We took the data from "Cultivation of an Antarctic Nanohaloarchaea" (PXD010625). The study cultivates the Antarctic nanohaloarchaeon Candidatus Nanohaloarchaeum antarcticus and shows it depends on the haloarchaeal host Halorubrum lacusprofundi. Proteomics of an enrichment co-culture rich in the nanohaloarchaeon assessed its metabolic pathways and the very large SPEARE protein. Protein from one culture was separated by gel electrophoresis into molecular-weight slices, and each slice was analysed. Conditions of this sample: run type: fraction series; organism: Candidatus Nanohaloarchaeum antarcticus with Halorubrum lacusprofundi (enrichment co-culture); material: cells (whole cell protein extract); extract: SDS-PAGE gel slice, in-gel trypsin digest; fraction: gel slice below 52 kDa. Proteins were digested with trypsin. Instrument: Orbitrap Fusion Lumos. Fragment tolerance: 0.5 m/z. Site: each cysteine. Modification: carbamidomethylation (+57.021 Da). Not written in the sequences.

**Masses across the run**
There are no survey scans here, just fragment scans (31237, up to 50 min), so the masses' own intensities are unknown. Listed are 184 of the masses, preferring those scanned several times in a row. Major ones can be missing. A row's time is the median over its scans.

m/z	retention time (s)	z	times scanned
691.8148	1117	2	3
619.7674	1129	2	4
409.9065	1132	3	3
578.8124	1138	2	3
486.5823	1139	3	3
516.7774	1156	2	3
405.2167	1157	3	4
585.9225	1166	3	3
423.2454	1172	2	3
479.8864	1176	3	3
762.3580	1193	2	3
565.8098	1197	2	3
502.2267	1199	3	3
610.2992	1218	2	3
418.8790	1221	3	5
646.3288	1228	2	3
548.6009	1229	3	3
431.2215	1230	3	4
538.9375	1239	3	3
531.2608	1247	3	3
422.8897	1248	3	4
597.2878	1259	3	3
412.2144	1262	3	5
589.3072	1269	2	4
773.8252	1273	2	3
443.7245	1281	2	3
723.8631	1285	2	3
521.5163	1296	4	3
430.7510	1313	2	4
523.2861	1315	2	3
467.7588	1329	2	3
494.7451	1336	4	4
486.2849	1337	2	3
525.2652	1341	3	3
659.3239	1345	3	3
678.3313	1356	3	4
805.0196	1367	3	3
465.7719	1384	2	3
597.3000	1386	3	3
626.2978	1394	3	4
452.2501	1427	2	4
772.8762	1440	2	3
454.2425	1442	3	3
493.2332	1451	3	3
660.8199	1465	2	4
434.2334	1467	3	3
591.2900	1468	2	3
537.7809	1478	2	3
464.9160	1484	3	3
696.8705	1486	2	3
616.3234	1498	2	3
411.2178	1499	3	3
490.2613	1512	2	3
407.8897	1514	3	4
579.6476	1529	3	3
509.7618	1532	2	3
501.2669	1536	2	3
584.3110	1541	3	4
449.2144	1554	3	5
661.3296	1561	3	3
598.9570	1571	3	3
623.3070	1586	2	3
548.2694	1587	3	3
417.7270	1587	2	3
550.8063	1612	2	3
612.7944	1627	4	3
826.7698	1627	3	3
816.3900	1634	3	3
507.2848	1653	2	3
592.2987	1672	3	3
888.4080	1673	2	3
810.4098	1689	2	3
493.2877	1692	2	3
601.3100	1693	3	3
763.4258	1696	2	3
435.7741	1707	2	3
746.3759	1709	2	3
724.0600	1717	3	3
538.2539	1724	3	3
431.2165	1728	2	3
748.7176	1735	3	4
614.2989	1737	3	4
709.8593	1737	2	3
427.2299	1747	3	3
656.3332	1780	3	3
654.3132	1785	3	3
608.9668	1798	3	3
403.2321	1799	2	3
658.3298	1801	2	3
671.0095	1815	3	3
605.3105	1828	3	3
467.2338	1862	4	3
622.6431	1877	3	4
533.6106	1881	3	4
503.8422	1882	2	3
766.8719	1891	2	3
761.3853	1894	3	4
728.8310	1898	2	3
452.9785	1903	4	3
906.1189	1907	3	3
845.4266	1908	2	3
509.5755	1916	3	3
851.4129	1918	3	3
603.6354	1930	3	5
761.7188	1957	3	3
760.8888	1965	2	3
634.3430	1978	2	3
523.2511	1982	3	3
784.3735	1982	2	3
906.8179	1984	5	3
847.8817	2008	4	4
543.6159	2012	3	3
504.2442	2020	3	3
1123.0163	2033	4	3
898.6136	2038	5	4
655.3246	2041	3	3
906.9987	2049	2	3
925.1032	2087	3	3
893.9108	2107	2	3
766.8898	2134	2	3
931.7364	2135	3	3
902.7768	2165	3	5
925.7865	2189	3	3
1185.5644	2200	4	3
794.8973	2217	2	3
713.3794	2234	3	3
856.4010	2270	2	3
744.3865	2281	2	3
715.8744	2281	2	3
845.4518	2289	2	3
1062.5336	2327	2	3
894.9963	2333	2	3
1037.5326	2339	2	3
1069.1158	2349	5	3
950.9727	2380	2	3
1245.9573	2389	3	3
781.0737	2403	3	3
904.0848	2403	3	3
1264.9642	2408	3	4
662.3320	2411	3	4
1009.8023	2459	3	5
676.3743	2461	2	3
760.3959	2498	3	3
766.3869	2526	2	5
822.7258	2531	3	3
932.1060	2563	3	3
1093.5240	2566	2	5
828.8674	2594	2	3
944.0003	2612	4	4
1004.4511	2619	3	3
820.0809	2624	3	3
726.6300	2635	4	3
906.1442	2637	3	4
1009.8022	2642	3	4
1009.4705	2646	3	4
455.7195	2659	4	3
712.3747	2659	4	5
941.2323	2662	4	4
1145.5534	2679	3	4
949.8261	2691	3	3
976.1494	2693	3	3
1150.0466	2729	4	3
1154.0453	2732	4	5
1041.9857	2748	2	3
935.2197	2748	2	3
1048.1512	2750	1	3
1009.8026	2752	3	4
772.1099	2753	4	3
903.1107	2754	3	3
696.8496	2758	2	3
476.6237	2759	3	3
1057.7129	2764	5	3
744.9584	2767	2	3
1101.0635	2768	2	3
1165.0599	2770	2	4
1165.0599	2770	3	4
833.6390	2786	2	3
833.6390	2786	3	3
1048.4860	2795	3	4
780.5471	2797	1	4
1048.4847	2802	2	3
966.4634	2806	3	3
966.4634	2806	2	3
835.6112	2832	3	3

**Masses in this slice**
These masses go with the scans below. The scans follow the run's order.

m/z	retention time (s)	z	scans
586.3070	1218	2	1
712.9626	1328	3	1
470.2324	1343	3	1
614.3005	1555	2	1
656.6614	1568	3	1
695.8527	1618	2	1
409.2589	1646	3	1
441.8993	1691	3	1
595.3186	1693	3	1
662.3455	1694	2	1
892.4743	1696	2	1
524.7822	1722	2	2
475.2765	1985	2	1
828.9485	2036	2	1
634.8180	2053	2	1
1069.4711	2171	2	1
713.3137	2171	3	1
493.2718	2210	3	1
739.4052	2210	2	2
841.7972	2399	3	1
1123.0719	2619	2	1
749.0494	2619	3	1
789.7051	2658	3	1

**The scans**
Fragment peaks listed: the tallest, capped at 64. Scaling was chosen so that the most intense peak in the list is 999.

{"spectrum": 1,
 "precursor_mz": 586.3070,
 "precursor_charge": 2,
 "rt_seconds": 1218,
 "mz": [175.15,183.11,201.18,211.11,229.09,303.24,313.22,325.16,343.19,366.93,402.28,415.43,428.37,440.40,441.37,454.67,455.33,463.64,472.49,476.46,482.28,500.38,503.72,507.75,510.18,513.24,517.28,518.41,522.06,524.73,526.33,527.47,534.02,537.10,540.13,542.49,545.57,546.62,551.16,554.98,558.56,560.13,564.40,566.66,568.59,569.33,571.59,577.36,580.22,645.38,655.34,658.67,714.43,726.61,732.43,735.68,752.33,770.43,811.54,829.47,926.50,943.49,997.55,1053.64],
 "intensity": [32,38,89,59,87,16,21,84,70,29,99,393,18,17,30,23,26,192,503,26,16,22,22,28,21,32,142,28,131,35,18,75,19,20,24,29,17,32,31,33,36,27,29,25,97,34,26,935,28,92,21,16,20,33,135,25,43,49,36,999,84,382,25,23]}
Assignment: EVNPSKDVQR - 0.99
Labelled peaks: 175.15 [y1] | 201.18 [a2] | 211.11 [b2-H2O] | 229.09 [b2] | 303.24 [y2] | 325.16 [b3-H2O] | 343.19 [b3] | 366.93 [y6++] | 402.28 [y3] | 415.43 [y7++] | 472.49 [y8++] | 510.18 [b5-NH3] | 517.28 [y4] | 518.41 [y4 iso1] | 522.06 [y9++] | 577.36 [parent-H2O++] | 645.38 [y5] | 655.34 [b6] | 714.43 [y6-H2O] | 732.43 [y6] | 752.33 [b7-H2O] | 770.43 [b7] | 811.54 [y7-H2O] | 829.47 [y7] | 926.50 [y8-NH3] | 943.49 [y8] | 997.55 [b9]

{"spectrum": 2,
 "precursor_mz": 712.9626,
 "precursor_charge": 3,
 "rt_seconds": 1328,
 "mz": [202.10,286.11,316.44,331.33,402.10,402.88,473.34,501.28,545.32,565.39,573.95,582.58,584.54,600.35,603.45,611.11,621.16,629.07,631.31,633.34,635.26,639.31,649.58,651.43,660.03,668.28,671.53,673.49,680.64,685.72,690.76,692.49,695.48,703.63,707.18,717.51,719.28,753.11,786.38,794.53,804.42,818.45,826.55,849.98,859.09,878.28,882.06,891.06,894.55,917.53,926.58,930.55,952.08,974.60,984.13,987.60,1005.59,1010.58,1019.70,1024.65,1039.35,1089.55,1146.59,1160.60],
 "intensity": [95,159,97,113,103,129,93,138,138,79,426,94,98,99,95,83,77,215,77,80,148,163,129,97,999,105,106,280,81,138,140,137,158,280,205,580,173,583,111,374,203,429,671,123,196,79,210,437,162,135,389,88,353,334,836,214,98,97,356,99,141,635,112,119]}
Assignment: VADAEM[+15.9949]ADGDGVADGDDADRR - 0.99
Labelled peaks: 286.11 [b3] | 331.33 [y2] | 402.88 [y7++] | 545.32 [y10++] | 573.95 [y11++] | 631.31 [y12++] | 633.34 [b6] | 660.03 [y13++] | 707.18 [parent-H2O+++] | 717.51 [y14++] | 753.11 [y15++ or b16++] | 786.38 [y7-H2O] | 804.42 [y7] | 826.55 [y16++] | 891.06 [y17++] | 926.58 [y18++] | 984.13 [y19++] | 1019.70 [y20++] | 1089.55 [y10] | 1146.59 [y11]

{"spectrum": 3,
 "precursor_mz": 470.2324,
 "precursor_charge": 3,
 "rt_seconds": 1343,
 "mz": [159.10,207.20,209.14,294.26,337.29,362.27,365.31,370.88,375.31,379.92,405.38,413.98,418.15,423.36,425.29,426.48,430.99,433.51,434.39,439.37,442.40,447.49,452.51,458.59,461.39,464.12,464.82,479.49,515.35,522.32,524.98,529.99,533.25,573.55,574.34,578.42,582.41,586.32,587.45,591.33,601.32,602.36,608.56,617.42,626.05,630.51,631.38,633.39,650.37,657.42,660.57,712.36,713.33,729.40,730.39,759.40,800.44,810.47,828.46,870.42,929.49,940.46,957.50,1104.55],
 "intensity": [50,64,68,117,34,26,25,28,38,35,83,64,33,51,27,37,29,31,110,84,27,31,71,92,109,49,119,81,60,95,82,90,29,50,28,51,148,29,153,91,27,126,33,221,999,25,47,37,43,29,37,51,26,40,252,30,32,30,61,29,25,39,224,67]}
Assignment: GTSDRNQQVEFK - 0.98
Labelled peaks: 159.10 [b2] | 294.26 [y2] | 423.36 [y3] | 522.32 [y4] | 524.98 [y8++] | 582.41 [y9++] | 626.05 [y10++] | 631.38 [b6] | 650.37 [y5] | 759.40 [b7]

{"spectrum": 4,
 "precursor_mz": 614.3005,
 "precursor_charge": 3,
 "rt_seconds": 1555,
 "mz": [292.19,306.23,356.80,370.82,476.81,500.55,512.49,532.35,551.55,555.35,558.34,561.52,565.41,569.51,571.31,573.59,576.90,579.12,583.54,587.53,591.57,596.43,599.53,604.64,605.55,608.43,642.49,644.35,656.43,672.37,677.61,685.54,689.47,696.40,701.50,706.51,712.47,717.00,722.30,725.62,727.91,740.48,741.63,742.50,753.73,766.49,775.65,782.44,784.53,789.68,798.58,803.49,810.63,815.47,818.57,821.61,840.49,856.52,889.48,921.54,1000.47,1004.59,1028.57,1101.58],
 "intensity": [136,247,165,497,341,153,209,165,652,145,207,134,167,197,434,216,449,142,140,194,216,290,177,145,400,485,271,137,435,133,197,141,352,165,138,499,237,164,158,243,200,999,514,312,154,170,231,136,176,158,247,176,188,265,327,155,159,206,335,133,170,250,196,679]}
Assignment: no reliable match

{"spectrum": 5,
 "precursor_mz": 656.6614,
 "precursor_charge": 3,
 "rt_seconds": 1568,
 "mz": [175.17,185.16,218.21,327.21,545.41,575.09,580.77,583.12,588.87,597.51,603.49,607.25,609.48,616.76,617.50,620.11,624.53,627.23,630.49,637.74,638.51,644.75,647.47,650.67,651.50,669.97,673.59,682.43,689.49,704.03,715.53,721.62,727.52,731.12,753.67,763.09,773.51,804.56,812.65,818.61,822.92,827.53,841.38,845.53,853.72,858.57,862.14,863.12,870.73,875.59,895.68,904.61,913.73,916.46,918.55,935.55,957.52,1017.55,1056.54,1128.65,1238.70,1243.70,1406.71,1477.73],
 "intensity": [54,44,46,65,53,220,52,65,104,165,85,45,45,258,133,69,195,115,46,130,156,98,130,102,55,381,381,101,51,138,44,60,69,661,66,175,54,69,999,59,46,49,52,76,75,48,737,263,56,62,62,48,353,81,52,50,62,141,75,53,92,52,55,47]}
Assignment: AATTYDAGNEVTRESALAK - 0.99
Labelled peaks: 218.21 [y2] | 327.21 [b4-H2O] | 588.87 [b12-H2O++] | 603.49 [y17-H2O+++] | 627.23 [y18-H2O+++] | 637.74 [y12++] | 650.67 [parent-H2O+++] | 673.59 [y13++] | 731.12 [y14++] | 812.65 [y15++] | 875.59 [y8] | 904.61 [y17-H2O++] | 913.73 [y17++] | 957.52 [y9-NH3]

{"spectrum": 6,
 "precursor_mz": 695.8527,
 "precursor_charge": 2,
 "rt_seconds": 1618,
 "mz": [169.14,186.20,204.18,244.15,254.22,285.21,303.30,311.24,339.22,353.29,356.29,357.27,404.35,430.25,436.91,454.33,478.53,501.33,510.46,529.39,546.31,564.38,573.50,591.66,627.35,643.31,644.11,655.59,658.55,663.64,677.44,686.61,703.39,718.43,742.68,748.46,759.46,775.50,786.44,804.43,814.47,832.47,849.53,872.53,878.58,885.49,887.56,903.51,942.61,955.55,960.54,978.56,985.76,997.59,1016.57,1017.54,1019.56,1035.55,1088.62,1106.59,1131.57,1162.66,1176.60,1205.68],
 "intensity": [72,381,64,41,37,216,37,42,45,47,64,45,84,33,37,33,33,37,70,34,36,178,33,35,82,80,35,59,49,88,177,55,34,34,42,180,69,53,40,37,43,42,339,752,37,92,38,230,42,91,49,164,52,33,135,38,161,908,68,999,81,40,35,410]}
Assignment: GQVAGETALCTVGK - 0.99
Labelled peaks: 169.14 [b2-NH3] | 186.20 [b2] | 204.18 [y2] | 285.21 [b3] | 303.30 [y3] | 339.22 [b4-NH3] | 356.29 [b4] | 404.35 [y4] | 546.31 [y5-H2O] | 564.38 [y5] | 643.31 [b7] | 677.44 [y6] | 748.46 [y7] | 832.47 [y8-NH3] | 849.53 [y8] | 960.54 [y9-H2O] | 978.56 [y9] | 1035.55 [y10] | 1106.59 [y11] | 1205.68 [y12]

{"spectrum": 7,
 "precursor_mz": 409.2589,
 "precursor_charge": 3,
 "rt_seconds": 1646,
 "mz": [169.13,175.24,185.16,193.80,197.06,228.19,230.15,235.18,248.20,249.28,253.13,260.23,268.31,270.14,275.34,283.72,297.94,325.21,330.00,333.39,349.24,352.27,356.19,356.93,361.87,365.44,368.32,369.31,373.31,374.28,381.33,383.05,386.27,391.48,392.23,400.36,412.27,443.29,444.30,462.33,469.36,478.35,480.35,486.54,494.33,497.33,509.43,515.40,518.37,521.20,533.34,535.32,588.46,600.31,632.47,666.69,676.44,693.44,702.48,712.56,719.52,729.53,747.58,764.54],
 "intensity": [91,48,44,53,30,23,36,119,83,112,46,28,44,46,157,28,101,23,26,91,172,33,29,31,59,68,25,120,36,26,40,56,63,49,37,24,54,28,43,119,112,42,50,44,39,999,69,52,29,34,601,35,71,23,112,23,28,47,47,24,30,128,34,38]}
Assignment: IRVQPVALTTK - 0.99
Labelled peaks: 230.15 [y2-H2O] | 248.20 [y2] | 249.28 [b4++] | 270.14 [b2] | 297.94 [b5++] | 349.24 [y3] | 352.27 [b3-NH3] | 369.31 [b3] | 444.30 [y4-H2O] | 462.33 [y4] | 469.36 [a4] | 480.35 [b4-NH3] | 497.33 [b4] | 533.34 [y5] | 632.47 [y6] | 693.44 [b6] | 729.53 [y7] | 764.54 [b7]

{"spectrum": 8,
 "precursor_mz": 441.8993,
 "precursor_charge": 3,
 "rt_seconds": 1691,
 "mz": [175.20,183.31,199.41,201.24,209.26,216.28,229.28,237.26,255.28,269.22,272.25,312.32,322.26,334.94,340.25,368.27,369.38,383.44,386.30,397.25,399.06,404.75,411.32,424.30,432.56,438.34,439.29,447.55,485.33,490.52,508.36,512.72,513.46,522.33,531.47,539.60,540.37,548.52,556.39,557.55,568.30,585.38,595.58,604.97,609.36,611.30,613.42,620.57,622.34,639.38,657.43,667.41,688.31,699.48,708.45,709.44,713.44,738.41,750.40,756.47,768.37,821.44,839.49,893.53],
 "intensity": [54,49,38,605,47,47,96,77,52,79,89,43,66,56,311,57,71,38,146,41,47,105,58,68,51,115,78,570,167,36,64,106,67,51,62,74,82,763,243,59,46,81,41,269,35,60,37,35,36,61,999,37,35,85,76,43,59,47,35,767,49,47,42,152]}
Assignment: DLAMHVTAVNPR - 0.99
Labelled peaks: 175.20 [y1] | 201.24 [a2] | 229.28 [b2] | 272.25 [y2] | 368.27 [y3-H2O] | 386.30 [y3] | 438.34 [y8-H2O++] | 447.55 [y8++] | 485.33 [y4] | 512.72 [y9++] | 548.52 [y10++] | 556.39 [y5] | 557.55 [y5 iso1] | 568.30 [b5] | 604.97 [y11++] | 657.43 [y6] | 667.41 [b6] | 750.40 [b7-H2O] | 756.47 [y7] | 768.37 [b7] | 821.44 [b8-H2O] | 839.49 [b8] | 893.53 [y8]

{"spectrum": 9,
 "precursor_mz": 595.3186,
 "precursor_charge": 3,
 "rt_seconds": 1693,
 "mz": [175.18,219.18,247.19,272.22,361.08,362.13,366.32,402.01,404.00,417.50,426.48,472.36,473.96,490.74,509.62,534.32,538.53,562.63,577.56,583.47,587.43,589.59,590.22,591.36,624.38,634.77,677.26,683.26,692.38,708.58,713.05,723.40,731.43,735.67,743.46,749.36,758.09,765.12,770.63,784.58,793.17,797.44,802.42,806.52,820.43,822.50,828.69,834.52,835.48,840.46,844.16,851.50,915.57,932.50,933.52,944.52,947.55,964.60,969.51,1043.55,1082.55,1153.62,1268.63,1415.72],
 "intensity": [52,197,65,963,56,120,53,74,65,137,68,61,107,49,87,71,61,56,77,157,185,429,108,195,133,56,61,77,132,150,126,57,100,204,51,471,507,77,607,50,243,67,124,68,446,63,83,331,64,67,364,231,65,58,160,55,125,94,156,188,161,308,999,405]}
Assignment: QADGRIPIIAGTGGNSTR - 0.99
Labelled peaks: 175.18 [y1] | 426.48 [b8++] | 473.96 [b9-H2O++] | 490.74 [y15+++] | 509.62 [b10-H2O++] | 534.32 [y5] | 589.59 [parent-H2O+++] | 591.36 [y6] | 624.38 [b6-NH3] | 692.38 [y7] | 731.43 [y8-H2O] | 735.67 [y15++] | 749.36 [y8] | 793.17 [y16++] | 802.42 [y9-H2O] | 820.43 [y9] | 828.69 [y17++] | 834.52 [b8-NH3] | 835.48 [b8-NH3 iso1] | 851.50 [b8] | 915.57 [y10-H2O] | 933.52 [y10] | 947.55 [b9-NH3] | 964.60 [b9]

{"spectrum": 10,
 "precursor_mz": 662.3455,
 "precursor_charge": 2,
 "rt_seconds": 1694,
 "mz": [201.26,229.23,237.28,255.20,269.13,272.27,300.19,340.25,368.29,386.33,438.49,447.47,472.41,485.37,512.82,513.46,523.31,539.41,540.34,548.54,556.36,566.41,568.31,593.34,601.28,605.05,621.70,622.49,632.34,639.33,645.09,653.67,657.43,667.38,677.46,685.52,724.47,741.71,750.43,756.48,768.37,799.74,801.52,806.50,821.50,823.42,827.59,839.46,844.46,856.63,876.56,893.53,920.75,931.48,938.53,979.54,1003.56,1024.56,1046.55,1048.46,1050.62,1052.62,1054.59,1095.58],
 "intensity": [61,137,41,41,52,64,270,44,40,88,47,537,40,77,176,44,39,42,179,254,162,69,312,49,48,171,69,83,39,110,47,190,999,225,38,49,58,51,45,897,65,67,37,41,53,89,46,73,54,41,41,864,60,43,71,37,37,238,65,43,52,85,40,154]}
Same neutral mass as scan 8, in a different charge state and at about the same time. Recurring here: scan 8's y5, y6, y7, y8, y8++, y9++, y10++ and y11++.
Assignment: DLAMHVTAVNPR - 0.99
Labelled peaks: 201.26 [a2] | 229.23 [b2] | 255.20 [y2-NH3] | 300.19 [b3] | 368.29 [y3-H2O] | 386.33 [y3] | 447.47 [y8++] | 485.37 [y4] | 512.82 [y9++] | 540.34 [a5] | 548.54 [y10++] | 556.36 [y5] | 568.31 [b5] | 605.05 [y11++] | 639.33 [y6-H2O or a6] | 653.67 [parent-H2O++] | 657.43 [y6] | 667.38 [b6] | 750.43 [b7-H2O] | 756.48 [y7] | 768.37 [b7] | 821.50 [b8-H2O] | 839.46 [b8] | 876.56 [y8-NH3] | 893.53 [y8] | 938.53 [b9] | 1024.56 [y9] | 1052.62 [b10] | 1095.58 [y10]

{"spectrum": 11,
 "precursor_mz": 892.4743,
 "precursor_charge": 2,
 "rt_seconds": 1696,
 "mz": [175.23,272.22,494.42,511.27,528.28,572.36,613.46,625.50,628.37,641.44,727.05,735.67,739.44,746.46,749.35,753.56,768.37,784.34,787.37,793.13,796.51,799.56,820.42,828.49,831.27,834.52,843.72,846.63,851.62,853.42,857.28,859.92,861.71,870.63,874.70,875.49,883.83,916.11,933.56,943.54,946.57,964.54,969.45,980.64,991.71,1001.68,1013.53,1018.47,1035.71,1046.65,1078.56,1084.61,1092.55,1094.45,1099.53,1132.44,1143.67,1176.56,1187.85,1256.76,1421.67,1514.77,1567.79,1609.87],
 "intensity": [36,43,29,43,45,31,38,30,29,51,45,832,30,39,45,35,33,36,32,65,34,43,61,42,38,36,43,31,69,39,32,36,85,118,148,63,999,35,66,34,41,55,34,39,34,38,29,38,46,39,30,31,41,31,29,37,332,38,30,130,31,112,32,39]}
Same neutral mass as scan 9, at another charge and at about the same time. Recurring here: scan 9's b9, y1, y8, y9, y10, y15++, y16++ and y17++.
Assignment: QADGRIPIIAGTGGNSTR - 0.99
Labelled peaks: 175.23 [y1] | 511.27 [b5-NH3] | 528.28 [b5] | 572.36 [y12++] | 613.46 [a6] | 641.44 [b6] | 735.67 [y15++] | 749.35 [y8] | 793.13 [y16++] | 820.42 [y9] | 828.49 [y17++] | 834.52 [b8-NH3] | 851.62 [b8] | 883.83 [parent-H2O++] | 933.56 [y10] | 946.57 [b9-H2O] | 964.54 [b9] | 1018.47 [b10-NH3] | 1035.71 [b10] | 1046.65 [y11] | 1092.55 [b11] | 1143.67 [y12] | 1176.56 [b12-NH3] | 1256.76 [y13] | 1421.67 [b15] | 1567.79 [y16-NH3] | 1609.87 [b17]

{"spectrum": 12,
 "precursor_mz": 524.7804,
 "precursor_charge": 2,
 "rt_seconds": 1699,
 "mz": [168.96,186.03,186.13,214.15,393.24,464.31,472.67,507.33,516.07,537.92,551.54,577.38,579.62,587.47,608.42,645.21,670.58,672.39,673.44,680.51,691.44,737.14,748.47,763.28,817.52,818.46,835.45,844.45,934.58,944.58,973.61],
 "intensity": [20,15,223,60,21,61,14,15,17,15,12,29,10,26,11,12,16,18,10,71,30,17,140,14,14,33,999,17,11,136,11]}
Assignment: NVSGNLAFAR - 0.99
Labelled peaks: 186.13 [a2] | 214.15 [b2] | 393.24 [y3] | 464.31 [y4] | 577.38 [y5] | 691.44 [y6] | 748.47 [y7] | 818.46 [y8-NH3] | 835.45 [y8]

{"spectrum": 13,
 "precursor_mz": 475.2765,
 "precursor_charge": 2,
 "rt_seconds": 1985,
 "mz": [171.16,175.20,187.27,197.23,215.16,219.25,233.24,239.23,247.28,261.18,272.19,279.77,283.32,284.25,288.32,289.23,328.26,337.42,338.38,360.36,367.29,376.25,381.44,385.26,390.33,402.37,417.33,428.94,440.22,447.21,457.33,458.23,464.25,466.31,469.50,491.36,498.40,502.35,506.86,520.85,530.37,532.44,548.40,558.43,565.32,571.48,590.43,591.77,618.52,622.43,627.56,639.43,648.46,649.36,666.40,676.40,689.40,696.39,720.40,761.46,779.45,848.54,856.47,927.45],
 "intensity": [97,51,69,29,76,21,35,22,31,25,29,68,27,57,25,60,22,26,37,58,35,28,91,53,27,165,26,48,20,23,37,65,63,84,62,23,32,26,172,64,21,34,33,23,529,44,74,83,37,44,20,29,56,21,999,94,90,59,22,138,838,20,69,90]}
Assignment: GILTYLNR - 0.99
Labelled peaks: 171.16 [b2] | 175.20 [y1] | 272.19 [y2-NH3] | 284.25 [b3] | 289.23 [y2] | 367.29 [b4-H2O] | 381.44 [y6-H2O++] | 402.37 [y3] | 466.31 [parent-H2O++] | 530.37 [b5-H2O] | 565.32 [y4] | 648.46 [y5-H2O] | 666.40 [y5] | 761.46 [y6-H2O] | 779.45 [y6]

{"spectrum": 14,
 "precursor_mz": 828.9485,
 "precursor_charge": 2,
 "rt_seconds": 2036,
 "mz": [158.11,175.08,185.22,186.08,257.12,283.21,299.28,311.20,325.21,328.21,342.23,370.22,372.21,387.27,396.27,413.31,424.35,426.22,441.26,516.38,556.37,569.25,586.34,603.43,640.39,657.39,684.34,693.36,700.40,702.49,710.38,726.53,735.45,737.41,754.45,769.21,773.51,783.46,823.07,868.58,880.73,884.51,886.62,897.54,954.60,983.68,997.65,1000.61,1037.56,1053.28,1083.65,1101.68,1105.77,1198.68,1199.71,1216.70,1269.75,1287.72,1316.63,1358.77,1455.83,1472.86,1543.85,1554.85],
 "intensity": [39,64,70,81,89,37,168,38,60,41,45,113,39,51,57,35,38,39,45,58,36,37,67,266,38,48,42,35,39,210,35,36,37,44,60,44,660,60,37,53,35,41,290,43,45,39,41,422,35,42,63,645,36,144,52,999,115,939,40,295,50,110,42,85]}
Assignment: LANAADTNIAVSELVR - 0.99
Labelled peaks: 158.11 [y1-NH3] | 175.08 [y1] | 185.22 [b2] | 257.12 [y2-NH3] | 299.28 [b3] | 342.23 [a4] | 370.22 [b4] | 387.27 [y3] | 413.31 [a5] | 424.35 [b5-NH3] | 441.26 [b5] | 516.38 [y4] | 556.37 [b6] | 586.34 [y5-NH3] | 603.43 [y5] | 640.39 [b7-NH3] | 657.39 [b7] | 702.49 [y6] | 754.45 [b8-NH3] | 773.51 [y7] | 868.58 [y8-H2O] | 884.51 [b9] | 886.62 [y8] | 983.68 [y9-NH3] | 1000.61 [y9] | 1037.56 [b11-NH3] | 1083.65 [y10-H2O] | 1101.68 [y10] | 1198.68 [y11-H2O] | 1216.70 [y11] | 1269.75 [y12-H2O] | 1287.72 [y12] | 1358.77 [y13] | 1455.83 [y14-NH3] | 1472.86 [y14] | 1543.85 [y15]

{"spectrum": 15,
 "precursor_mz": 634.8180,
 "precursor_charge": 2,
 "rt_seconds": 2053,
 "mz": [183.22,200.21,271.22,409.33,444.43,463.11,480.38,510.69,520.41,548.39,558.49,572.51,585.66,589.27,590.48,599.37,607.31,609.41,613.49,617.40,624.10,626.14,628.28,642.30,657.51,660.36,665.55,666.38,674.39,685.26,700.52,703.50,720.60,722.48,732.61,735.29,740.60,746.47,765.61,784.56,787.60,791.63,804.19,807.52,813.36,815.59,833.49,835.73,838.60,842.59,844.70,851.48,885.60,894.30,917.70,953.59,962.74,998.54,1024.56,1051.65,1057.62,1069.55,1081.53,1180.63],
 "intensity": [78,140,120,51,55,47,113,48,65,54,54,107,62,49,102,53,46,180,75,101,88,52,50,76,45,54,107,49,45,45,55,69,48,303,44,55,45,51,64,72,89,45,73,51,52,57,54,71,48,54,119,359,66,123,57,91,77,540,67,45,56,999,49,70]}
Assignment: AQAFELEAFSR - 0.99
Labelled peaks: 183.22 [b2-NH3] | 200.21 [b2] | 271.22 [b3] | 409.33 [y3] | 480.38 [y4] | 590.48 [y10-H2O++] | 599.37 [y10++] | 609.41 [y5] | 660.36 [b6] | 722.48 [y6] | 833.49 [y7-H2O] | 851.48 [y7] | 998.54 [y8] | 1051.65 [y9-H2O] | 1069.55 [y9] | 1180.63 [y10-NH3]

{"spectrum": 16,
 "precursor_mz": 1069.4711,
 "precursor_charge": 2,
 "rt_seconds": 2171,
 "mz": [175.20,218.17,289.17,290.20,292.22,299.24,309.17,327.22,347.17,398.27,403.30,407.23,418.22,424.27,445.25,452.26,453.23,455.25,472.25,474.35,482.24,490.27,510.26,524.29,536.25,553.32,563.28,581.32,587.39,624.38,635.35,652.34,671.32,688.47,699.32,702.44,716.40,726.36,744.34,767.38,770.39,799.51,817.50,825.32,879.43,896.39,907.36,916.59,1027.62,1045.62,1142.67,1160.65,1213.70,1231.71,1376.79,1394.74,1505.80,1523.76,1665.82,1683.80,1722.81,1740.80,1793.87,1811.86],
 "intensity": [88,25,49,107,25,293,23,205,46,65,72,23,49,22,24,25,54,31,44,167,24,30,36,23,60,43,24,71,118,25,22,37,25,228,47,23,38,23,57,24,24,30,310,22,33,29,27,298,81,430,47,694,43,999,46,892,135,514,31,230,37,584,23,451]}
Assignment: YYAGCEYADEVETLAIDR - 0.99
Labelled peaks: 175.20 [y1] | 290.20 [y2] | 299.24 [a2] | 309.17 [b2-H2O] | 327.22 [b2] | 398.27 [b3] | 403.30 [y3] | 455.25 [b4] | 474.35 [y4] | 587.39 [y5] | 688.47 [y6] | 716.40 [a6] | 726.36 [b6-H2O] | 744.34 [b6] | 799.51 [y7-H2O] | 817.50 [y7] | 879.43 [a7] | 907.36 [b7] | 916.59 [y8] | 1027.62 [y9-H2O] | 1045.62 [y9] | 1142.67 [y10-H2O] | 1160.65 [y10] | 1213.70 [y11-H2O] | 1231.71 [y11] | 1376.79 [y12-H2O] | 1394.74 [y12] | 1505.80 [y13-H2O] | 1523.76 [y13] | 1665.82 [y14-H2O] | 1683.80 [y14] | 1722.81 [y15-H2O] | 1740.80 [y15] | 1793.87 [y16-H2O] | 1811.86 [y16]

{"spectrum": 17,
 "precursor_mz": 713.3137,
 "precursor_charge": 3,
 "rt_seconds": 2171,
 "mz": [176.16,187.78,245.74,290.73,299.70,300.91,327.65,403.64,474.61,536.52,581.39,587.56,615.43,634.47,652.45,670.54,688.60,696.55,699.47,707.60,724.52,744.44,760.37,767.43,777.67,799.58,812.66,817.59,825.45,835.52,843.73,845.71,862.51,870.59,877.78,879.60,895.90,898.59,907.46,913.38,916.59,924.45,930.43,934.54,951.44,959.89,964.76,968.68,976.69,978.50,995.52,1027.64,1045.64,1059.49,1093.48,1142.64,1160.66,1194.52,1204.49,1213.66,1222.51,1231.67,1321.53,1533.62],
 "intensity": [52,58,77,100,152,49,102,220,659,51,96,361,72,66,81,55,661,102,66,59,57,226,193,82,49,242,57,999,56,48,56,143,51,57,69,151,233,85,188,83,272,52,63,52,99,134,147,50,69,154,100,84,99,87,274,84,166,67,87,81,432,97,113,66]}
Same neutral mass as scan 16, in a different charge state and at about the same time. Shared peaks include scan 16's y4, y5, y6, y7, y8, y9, y10 and y11.
Assignment: YYAGCEYADEVETLAIDR - 0.90
Labelled peaks: 474.61 [y4] | 587.56 [y5] | 615.43 [b5] | 652.45 [b11-H2O++] | 670.54 [y6-H2O] | 688.60 [y6] | 707.60 [parent-H2O+++] | 744.44 [b6] | 767.43 [b13-H2O++] | 799.58 [y7-H2O] | 817.59 [y7] | 898.59 [y8-H2O] | 907.46 [b7] | 916.59 [y8] | 978.50 [b8] | 1027.64 [y9-H2O] | 1045.64 [y9] | 1093.48 [b9] | 1160.66 [y10] | 1204.49 [b10-H2O] | 1222.51 [b10] | 1231.67 [y11] | 1321.53 [b11] | 1533.62 [b13-H2O]

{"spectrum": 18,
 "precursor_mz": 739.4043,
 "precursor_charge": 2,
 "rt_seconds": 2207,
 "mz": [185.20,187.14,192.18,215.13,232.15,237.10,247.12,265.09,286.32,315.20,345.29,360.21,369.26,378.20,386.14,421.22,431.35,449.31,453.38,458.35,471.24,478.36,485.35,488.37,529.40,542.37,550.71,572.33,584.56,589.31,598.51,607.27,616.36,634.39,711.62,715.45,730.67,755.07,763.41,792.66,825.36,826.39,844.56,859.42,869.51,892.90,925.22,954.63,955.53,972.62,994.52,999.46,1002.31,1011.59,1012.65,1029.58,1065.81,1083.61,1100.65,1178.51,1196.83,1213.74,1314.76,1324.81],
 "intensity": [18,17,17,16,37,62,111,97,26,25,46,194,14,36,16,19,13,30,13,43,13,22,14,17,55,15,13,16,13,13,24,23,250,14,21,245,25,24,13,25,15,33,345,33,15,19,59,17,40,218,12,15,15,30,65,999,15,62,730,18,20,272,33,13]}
Assignment: YTLAGQEVSALLGR - 0.99
Labelled peaks: 232.15 [y2] | 237.10 [a2] | 247.12 [b2-H2O] | 265.09 [b2] | 345.29 [y3] | 360.21 [b3-H2O] | 378.20 [b3] | 449.31 [b4] | 458.35 [y4] | 478.36 [a5] | 529.40 [y5] | 616.36 [b6-H2O or y6] | 715.45 [y7] | 730.67 [parent-H2O++] | 763.41 [b7] | 826.39 [y8-H2O] | 844.56 [y8] | 955.53 [y9-NH3] | 972.62 [y9] | 1011.59 [y10-H2O] | 1012.65 [y10-NH3] | 1029.58 [y10] | 1083.61 [y11-NH3] | 1100.65 [y11] | 1213.74 [y12] | 1314.76 [y13]

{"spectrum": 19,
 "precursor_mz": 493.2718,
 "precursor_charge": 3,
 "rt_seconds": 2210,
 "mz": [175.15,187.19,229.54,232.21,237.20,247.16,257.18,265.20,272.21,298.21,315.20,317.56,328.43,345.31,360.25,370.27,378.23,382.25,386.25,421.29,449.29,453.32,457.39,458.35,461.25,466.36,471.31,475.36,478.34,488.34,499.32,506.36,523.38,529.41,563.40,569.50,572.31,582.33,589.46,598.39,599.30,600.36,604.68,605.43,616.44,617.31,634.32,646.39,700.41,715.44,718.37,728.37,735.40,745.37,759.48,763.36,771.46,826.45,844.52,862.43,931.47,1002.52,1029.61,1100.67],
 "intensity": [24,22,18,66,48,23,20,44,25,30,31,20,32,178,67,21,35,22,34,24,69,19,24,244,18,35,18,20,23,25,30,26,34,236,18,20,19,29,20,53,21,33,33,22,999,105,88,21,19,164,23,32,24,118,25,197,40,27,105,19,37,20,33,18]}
The same neutral mass as scan 18, at another charge and at about the same time. Recurring here: scan 18's y2, y3, y4, y5, y7, y8, y10 and y11.
Assignment: YTLAGQEVSALLGR - 0.99
Labelled peaks: 175.15 [y1] | 232.21 [y2] | 237.20 [a2] | 247.16 [b2-H2O] | 265.20 [b2] | 345.31 [y3] | 360.25 [b3-H2O] | 378.23 [b3] | 382.25 [b7++] | 421.29 [a4] | 449.29 [b4] | 458.35 [y4] | 475.36 [b9++] | 488.34 [b5-H2O] | 529.41 [y5] | 616.44 [y6] | 634.32 [b6] | 715.44 [y7] | 745.37 [b7-H2O] | 763.36 [b7] | 844.52 [y8] | 862.43 [b8] | 931.47 [b9-H2O] | 1029.61 [y10] | 1100.67 [y11]

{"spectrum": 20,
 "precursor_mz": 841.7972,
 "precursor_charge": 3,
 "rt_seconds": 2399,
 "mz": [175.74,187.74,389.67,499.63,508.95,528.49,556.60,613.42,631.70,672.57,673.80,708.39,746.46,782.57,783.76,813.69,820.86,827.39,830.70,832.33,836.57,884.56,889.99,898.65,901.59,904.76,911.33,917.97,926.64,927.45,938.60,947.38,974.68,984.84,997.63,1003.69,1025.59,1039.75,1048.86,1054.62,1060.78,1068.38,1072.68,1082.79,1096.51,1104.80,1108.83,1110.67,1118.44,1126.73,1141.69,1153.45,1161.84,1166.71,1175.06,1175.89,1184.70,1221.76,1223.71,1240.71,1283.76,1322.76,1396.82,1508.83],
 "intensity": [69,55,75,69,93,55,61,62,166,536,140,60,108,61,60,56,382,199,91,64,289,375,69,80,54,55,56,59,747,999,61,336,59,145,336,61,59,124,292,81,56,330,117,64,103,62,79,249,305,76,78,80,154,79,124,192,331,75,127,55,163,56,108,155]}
Assignment: SALREDPDIILVGELRDLETIR - 0.99
Labelled peaks: 613.42 [y5-H2O] | 631.70 [y5 or b17+++] | 672.57 [b6] | 746.46 [y6] | 820.86 [y14++] | 884.56 [b8] | 926.64 [y16++] | 947.38 [b17++] | 997.63 [b9] | 1003.69 [b18++] | 1039.75 [y18-H2O++] | 1048.86 [y18++] | 1068.38 [b19++] | 1082.79 [a10] | 1110.67 [b10] | 1118.44 [b20++ or y19-NH3++] | 1175.06 [b21++ or y20-NH3++] | 1184.70 [y10-NH3] | 1223.71 [b11] | 1283.76 [y11-NH3] | 1322.76 [b12] | 1396.82 [y12-NH3] | 1508.83 [b14]

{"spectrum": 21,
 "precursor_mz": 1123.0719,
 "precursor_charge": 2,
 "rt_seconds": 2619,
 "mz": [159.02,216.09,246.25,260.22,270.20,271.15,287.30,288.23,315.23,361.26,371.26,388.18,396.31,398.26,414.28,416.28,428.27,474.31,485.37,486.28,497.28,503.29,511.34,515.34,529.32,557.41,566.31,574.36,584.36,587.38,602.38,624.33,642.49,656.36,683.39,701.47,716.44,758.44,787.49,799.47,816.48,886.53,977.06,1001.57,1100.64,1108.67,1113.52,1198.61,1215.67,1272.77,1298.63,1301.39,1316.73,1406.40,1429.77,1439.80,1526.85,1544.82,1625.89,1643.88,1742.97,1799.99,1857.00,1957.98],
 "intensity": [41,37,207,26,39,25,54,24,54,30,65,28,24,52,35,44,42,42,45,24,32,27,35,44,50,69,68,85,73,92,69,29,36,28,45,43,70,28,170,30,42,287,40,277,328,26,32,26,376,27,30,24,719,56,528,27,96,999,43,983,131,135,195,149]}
Assignment: WTTGGVVDLTDVDVAELLDAR - 0.99
Labelled peaks: 246.25 [y2] | 260.22 [a2] | 270.20 [b2-H2O] | 288.23 [b2] | 371.26 [b3-H2O] | 428.27 [b4-H2O] | 474.31 [y4] | 485.37 [b5-H2O] | 503.29 [b5] | 574.36 [a6] | 584.36 [b6-H2O] | 587.38 [y5] | 602.38 [b6] | 683.39 [b7-H2O] | 701.47 [b7] | 716.44 [y6] | 787.49 [y7] | 816.48 [b8] | 886.53 [y8] | 1001.57 [y9] | 1100.64 [y10] | 1198.61 [y11-NH3] | 1215.67 [y11] | 1298.63 [y12-H2O] | 1316.73 [y12] | 1429.77 [y13] | 1526.85 [y14-H2O] | 1544.82 [y14] | 1625.89 [y15-H2O] | 1643.88 [y15] | 1742.97 [y16] | 1799.99 [y17] | 1857.00 [y18] | 1957.98 [y19]

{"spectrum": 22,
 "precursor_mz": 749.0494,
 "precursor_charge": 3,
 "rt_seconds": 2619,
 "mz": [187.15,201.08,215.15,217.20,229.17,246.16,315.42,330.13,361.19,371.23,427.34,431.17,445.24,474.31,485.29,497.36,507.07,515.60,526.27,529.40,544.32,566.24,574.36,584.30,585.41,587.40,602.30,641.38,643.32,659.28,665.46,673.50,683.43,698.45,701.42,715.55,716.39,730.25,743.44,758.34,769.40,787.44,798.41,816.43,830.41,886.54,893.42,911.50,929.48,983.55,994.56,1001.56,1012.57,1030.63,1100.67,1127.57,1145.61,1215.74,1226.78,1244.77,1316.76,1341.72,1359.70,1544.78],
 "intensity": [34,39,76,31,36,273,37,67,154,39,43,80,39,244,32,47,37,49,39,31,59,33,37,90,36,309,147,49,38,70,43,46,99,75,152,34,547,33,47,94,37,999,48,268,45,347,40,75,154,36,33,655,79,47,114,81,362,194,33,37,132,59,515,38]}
The same neutral mass as scan 21, at another charge and at about the same time. Recurring here: scan 21's y6, y7, y8, y9, y10, y11, y12 and y14.
Assignment: WTTGGVVDLTDVDVAELLDAR - 0.99
Labelled peaks: 229.17 [y2-NH3] | 246.16 [y2] | 361.19 [y3] | 371.23 [b3-H2O] | 474.31 [y4] | 485.29 [b5-H2O] | 574.36 [a6] | 584.30 [b6-H2O] | 585.41 [b6-H2O iso1] | 587.40 [y5] | 602.30 [b6] | 683.43 [b7-H2O] | 698.45 [y6-H2O] | 701.42 [b7] | 715.55 [y13++] | 716.39 [y6] | 769.40 [y7-H2O] | 787.44 [y7] | 798.41 [b8-H2O] | 816.43 [b8] | 886.54 [y8] | 911.50 [b9-H2O] | 929.48 [b9] | 983.55 [y9-H2O] | 1001.56 [y9] | 1012.57 [b10-H2O] | 1030.63 [b10] | 1100.67 [y10] | 1127.57 [b11-H2O] | 1145.61 [b11] | 1215.74 [y11] | 1244.77 [b12] | 1316.76 [y12] | 1341.72 [b13-H2O] | 1359.70 [b13] | 1544.78 [y14]

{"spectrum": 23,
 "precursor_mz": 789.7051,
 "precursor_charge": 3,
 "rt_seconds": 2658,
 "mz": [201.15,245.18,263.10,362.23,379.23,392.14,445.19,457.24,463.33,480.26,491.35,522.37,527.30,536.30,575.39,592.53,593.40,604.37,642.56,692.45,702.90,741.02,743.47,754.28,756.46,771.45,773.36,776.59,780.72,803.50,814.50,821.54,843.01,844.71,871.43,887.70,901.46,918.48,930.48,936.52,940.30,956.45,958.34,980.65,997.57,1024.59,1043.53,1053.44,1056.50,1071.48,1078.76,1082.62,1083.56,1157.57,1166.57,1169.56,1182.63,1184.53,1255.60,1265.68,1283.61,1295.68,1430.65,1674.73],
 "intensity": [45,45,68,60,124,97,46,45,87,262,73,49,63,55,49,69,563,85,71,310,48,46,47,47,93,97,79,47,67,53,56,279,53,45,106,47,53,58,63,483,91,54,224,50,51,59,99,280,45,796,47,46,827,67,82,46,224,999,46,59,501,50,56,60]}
Assignment: DLCDDHDSLLVFDEVITGFR selected as M+1 - 0.99
Labelled peaks: 201.15 [a2] | 362.23 [y3-NH3] | 379.23 [y3] | 463.33 [y4-NH3] | 480.26 [y4] | 536.30 [b9++] | 575.39 [y5-H2O] | 593.40 [y5] | 642.56 [b11++] | 692.45 [y6] | 756.46 [b6] | 773.36 [b13++] | 803.50 [y7-H2O] | 821.54 [y7] | 871.43 [b7] | 887.70 [b15++] | 918.48 [y8-H2O] | 936.52 [y8] | 940.30 [b8-H2O] | 958.34 [b8] | 980.65 [y17-H2O++] | 1043.53 [a9] | 1053.44 [b9-H2O] | 1071.48 [b9] | 1083.56 [y9] | 1166.57 [b10-H2O] | 1182.63 [y10] | 1184.53 [b10] | 1265.68 [b11-H2O] | 1283.61 [b11] | 1295.68 [y11] | 1430.65 [b12] | 1674.73 [b14]

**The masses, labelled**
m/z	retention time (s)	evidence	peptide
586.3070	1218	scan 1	EVNPSKDVQR
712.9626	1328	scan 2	VADAEM[+15.9949]ADGDGVADGDDADRR
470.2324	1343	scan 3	GTSDRNQQVEFK
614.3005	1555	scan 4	not assigned
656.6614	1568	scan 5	AATTYDAGNEVTRESALAK
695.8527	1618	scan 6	GQVAGETALCTVGK
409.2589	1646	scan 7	IRVQPVALTTK
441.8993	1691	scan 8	DLAMHVTAVNPR
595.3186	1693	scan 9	QADGRIPIIAGTGGNSTR
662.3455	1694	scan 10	DLAMHVTAVNPR
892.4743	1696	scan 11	QADGRIPIIAGTGGNSTR
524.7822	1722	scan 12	NVSGNLAFAR
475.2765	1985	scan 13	GILTYLNR
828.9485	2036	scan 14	LANAADTNIAVSELVR
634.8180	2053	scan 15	AQAFELEAFSR
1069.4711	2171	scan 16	YYAGCEYADEVETLAIDR
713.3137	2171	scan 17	YYAGCEYADEVETLAIDR
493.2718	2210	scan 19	YTLAGQEVSALLGR
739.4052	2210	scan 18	YTLAGQEVSALLGR
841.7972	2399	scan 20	SALREDPDIILVGELRDLETIR
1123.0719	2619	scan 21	WTTGGVVDLTDVDVAELLDAR
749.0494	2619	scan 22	WTTGGVVDLTDVDVAELLDAR
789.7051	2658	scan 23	DLCDDHDSLLVFDEVITGFR selected as M+1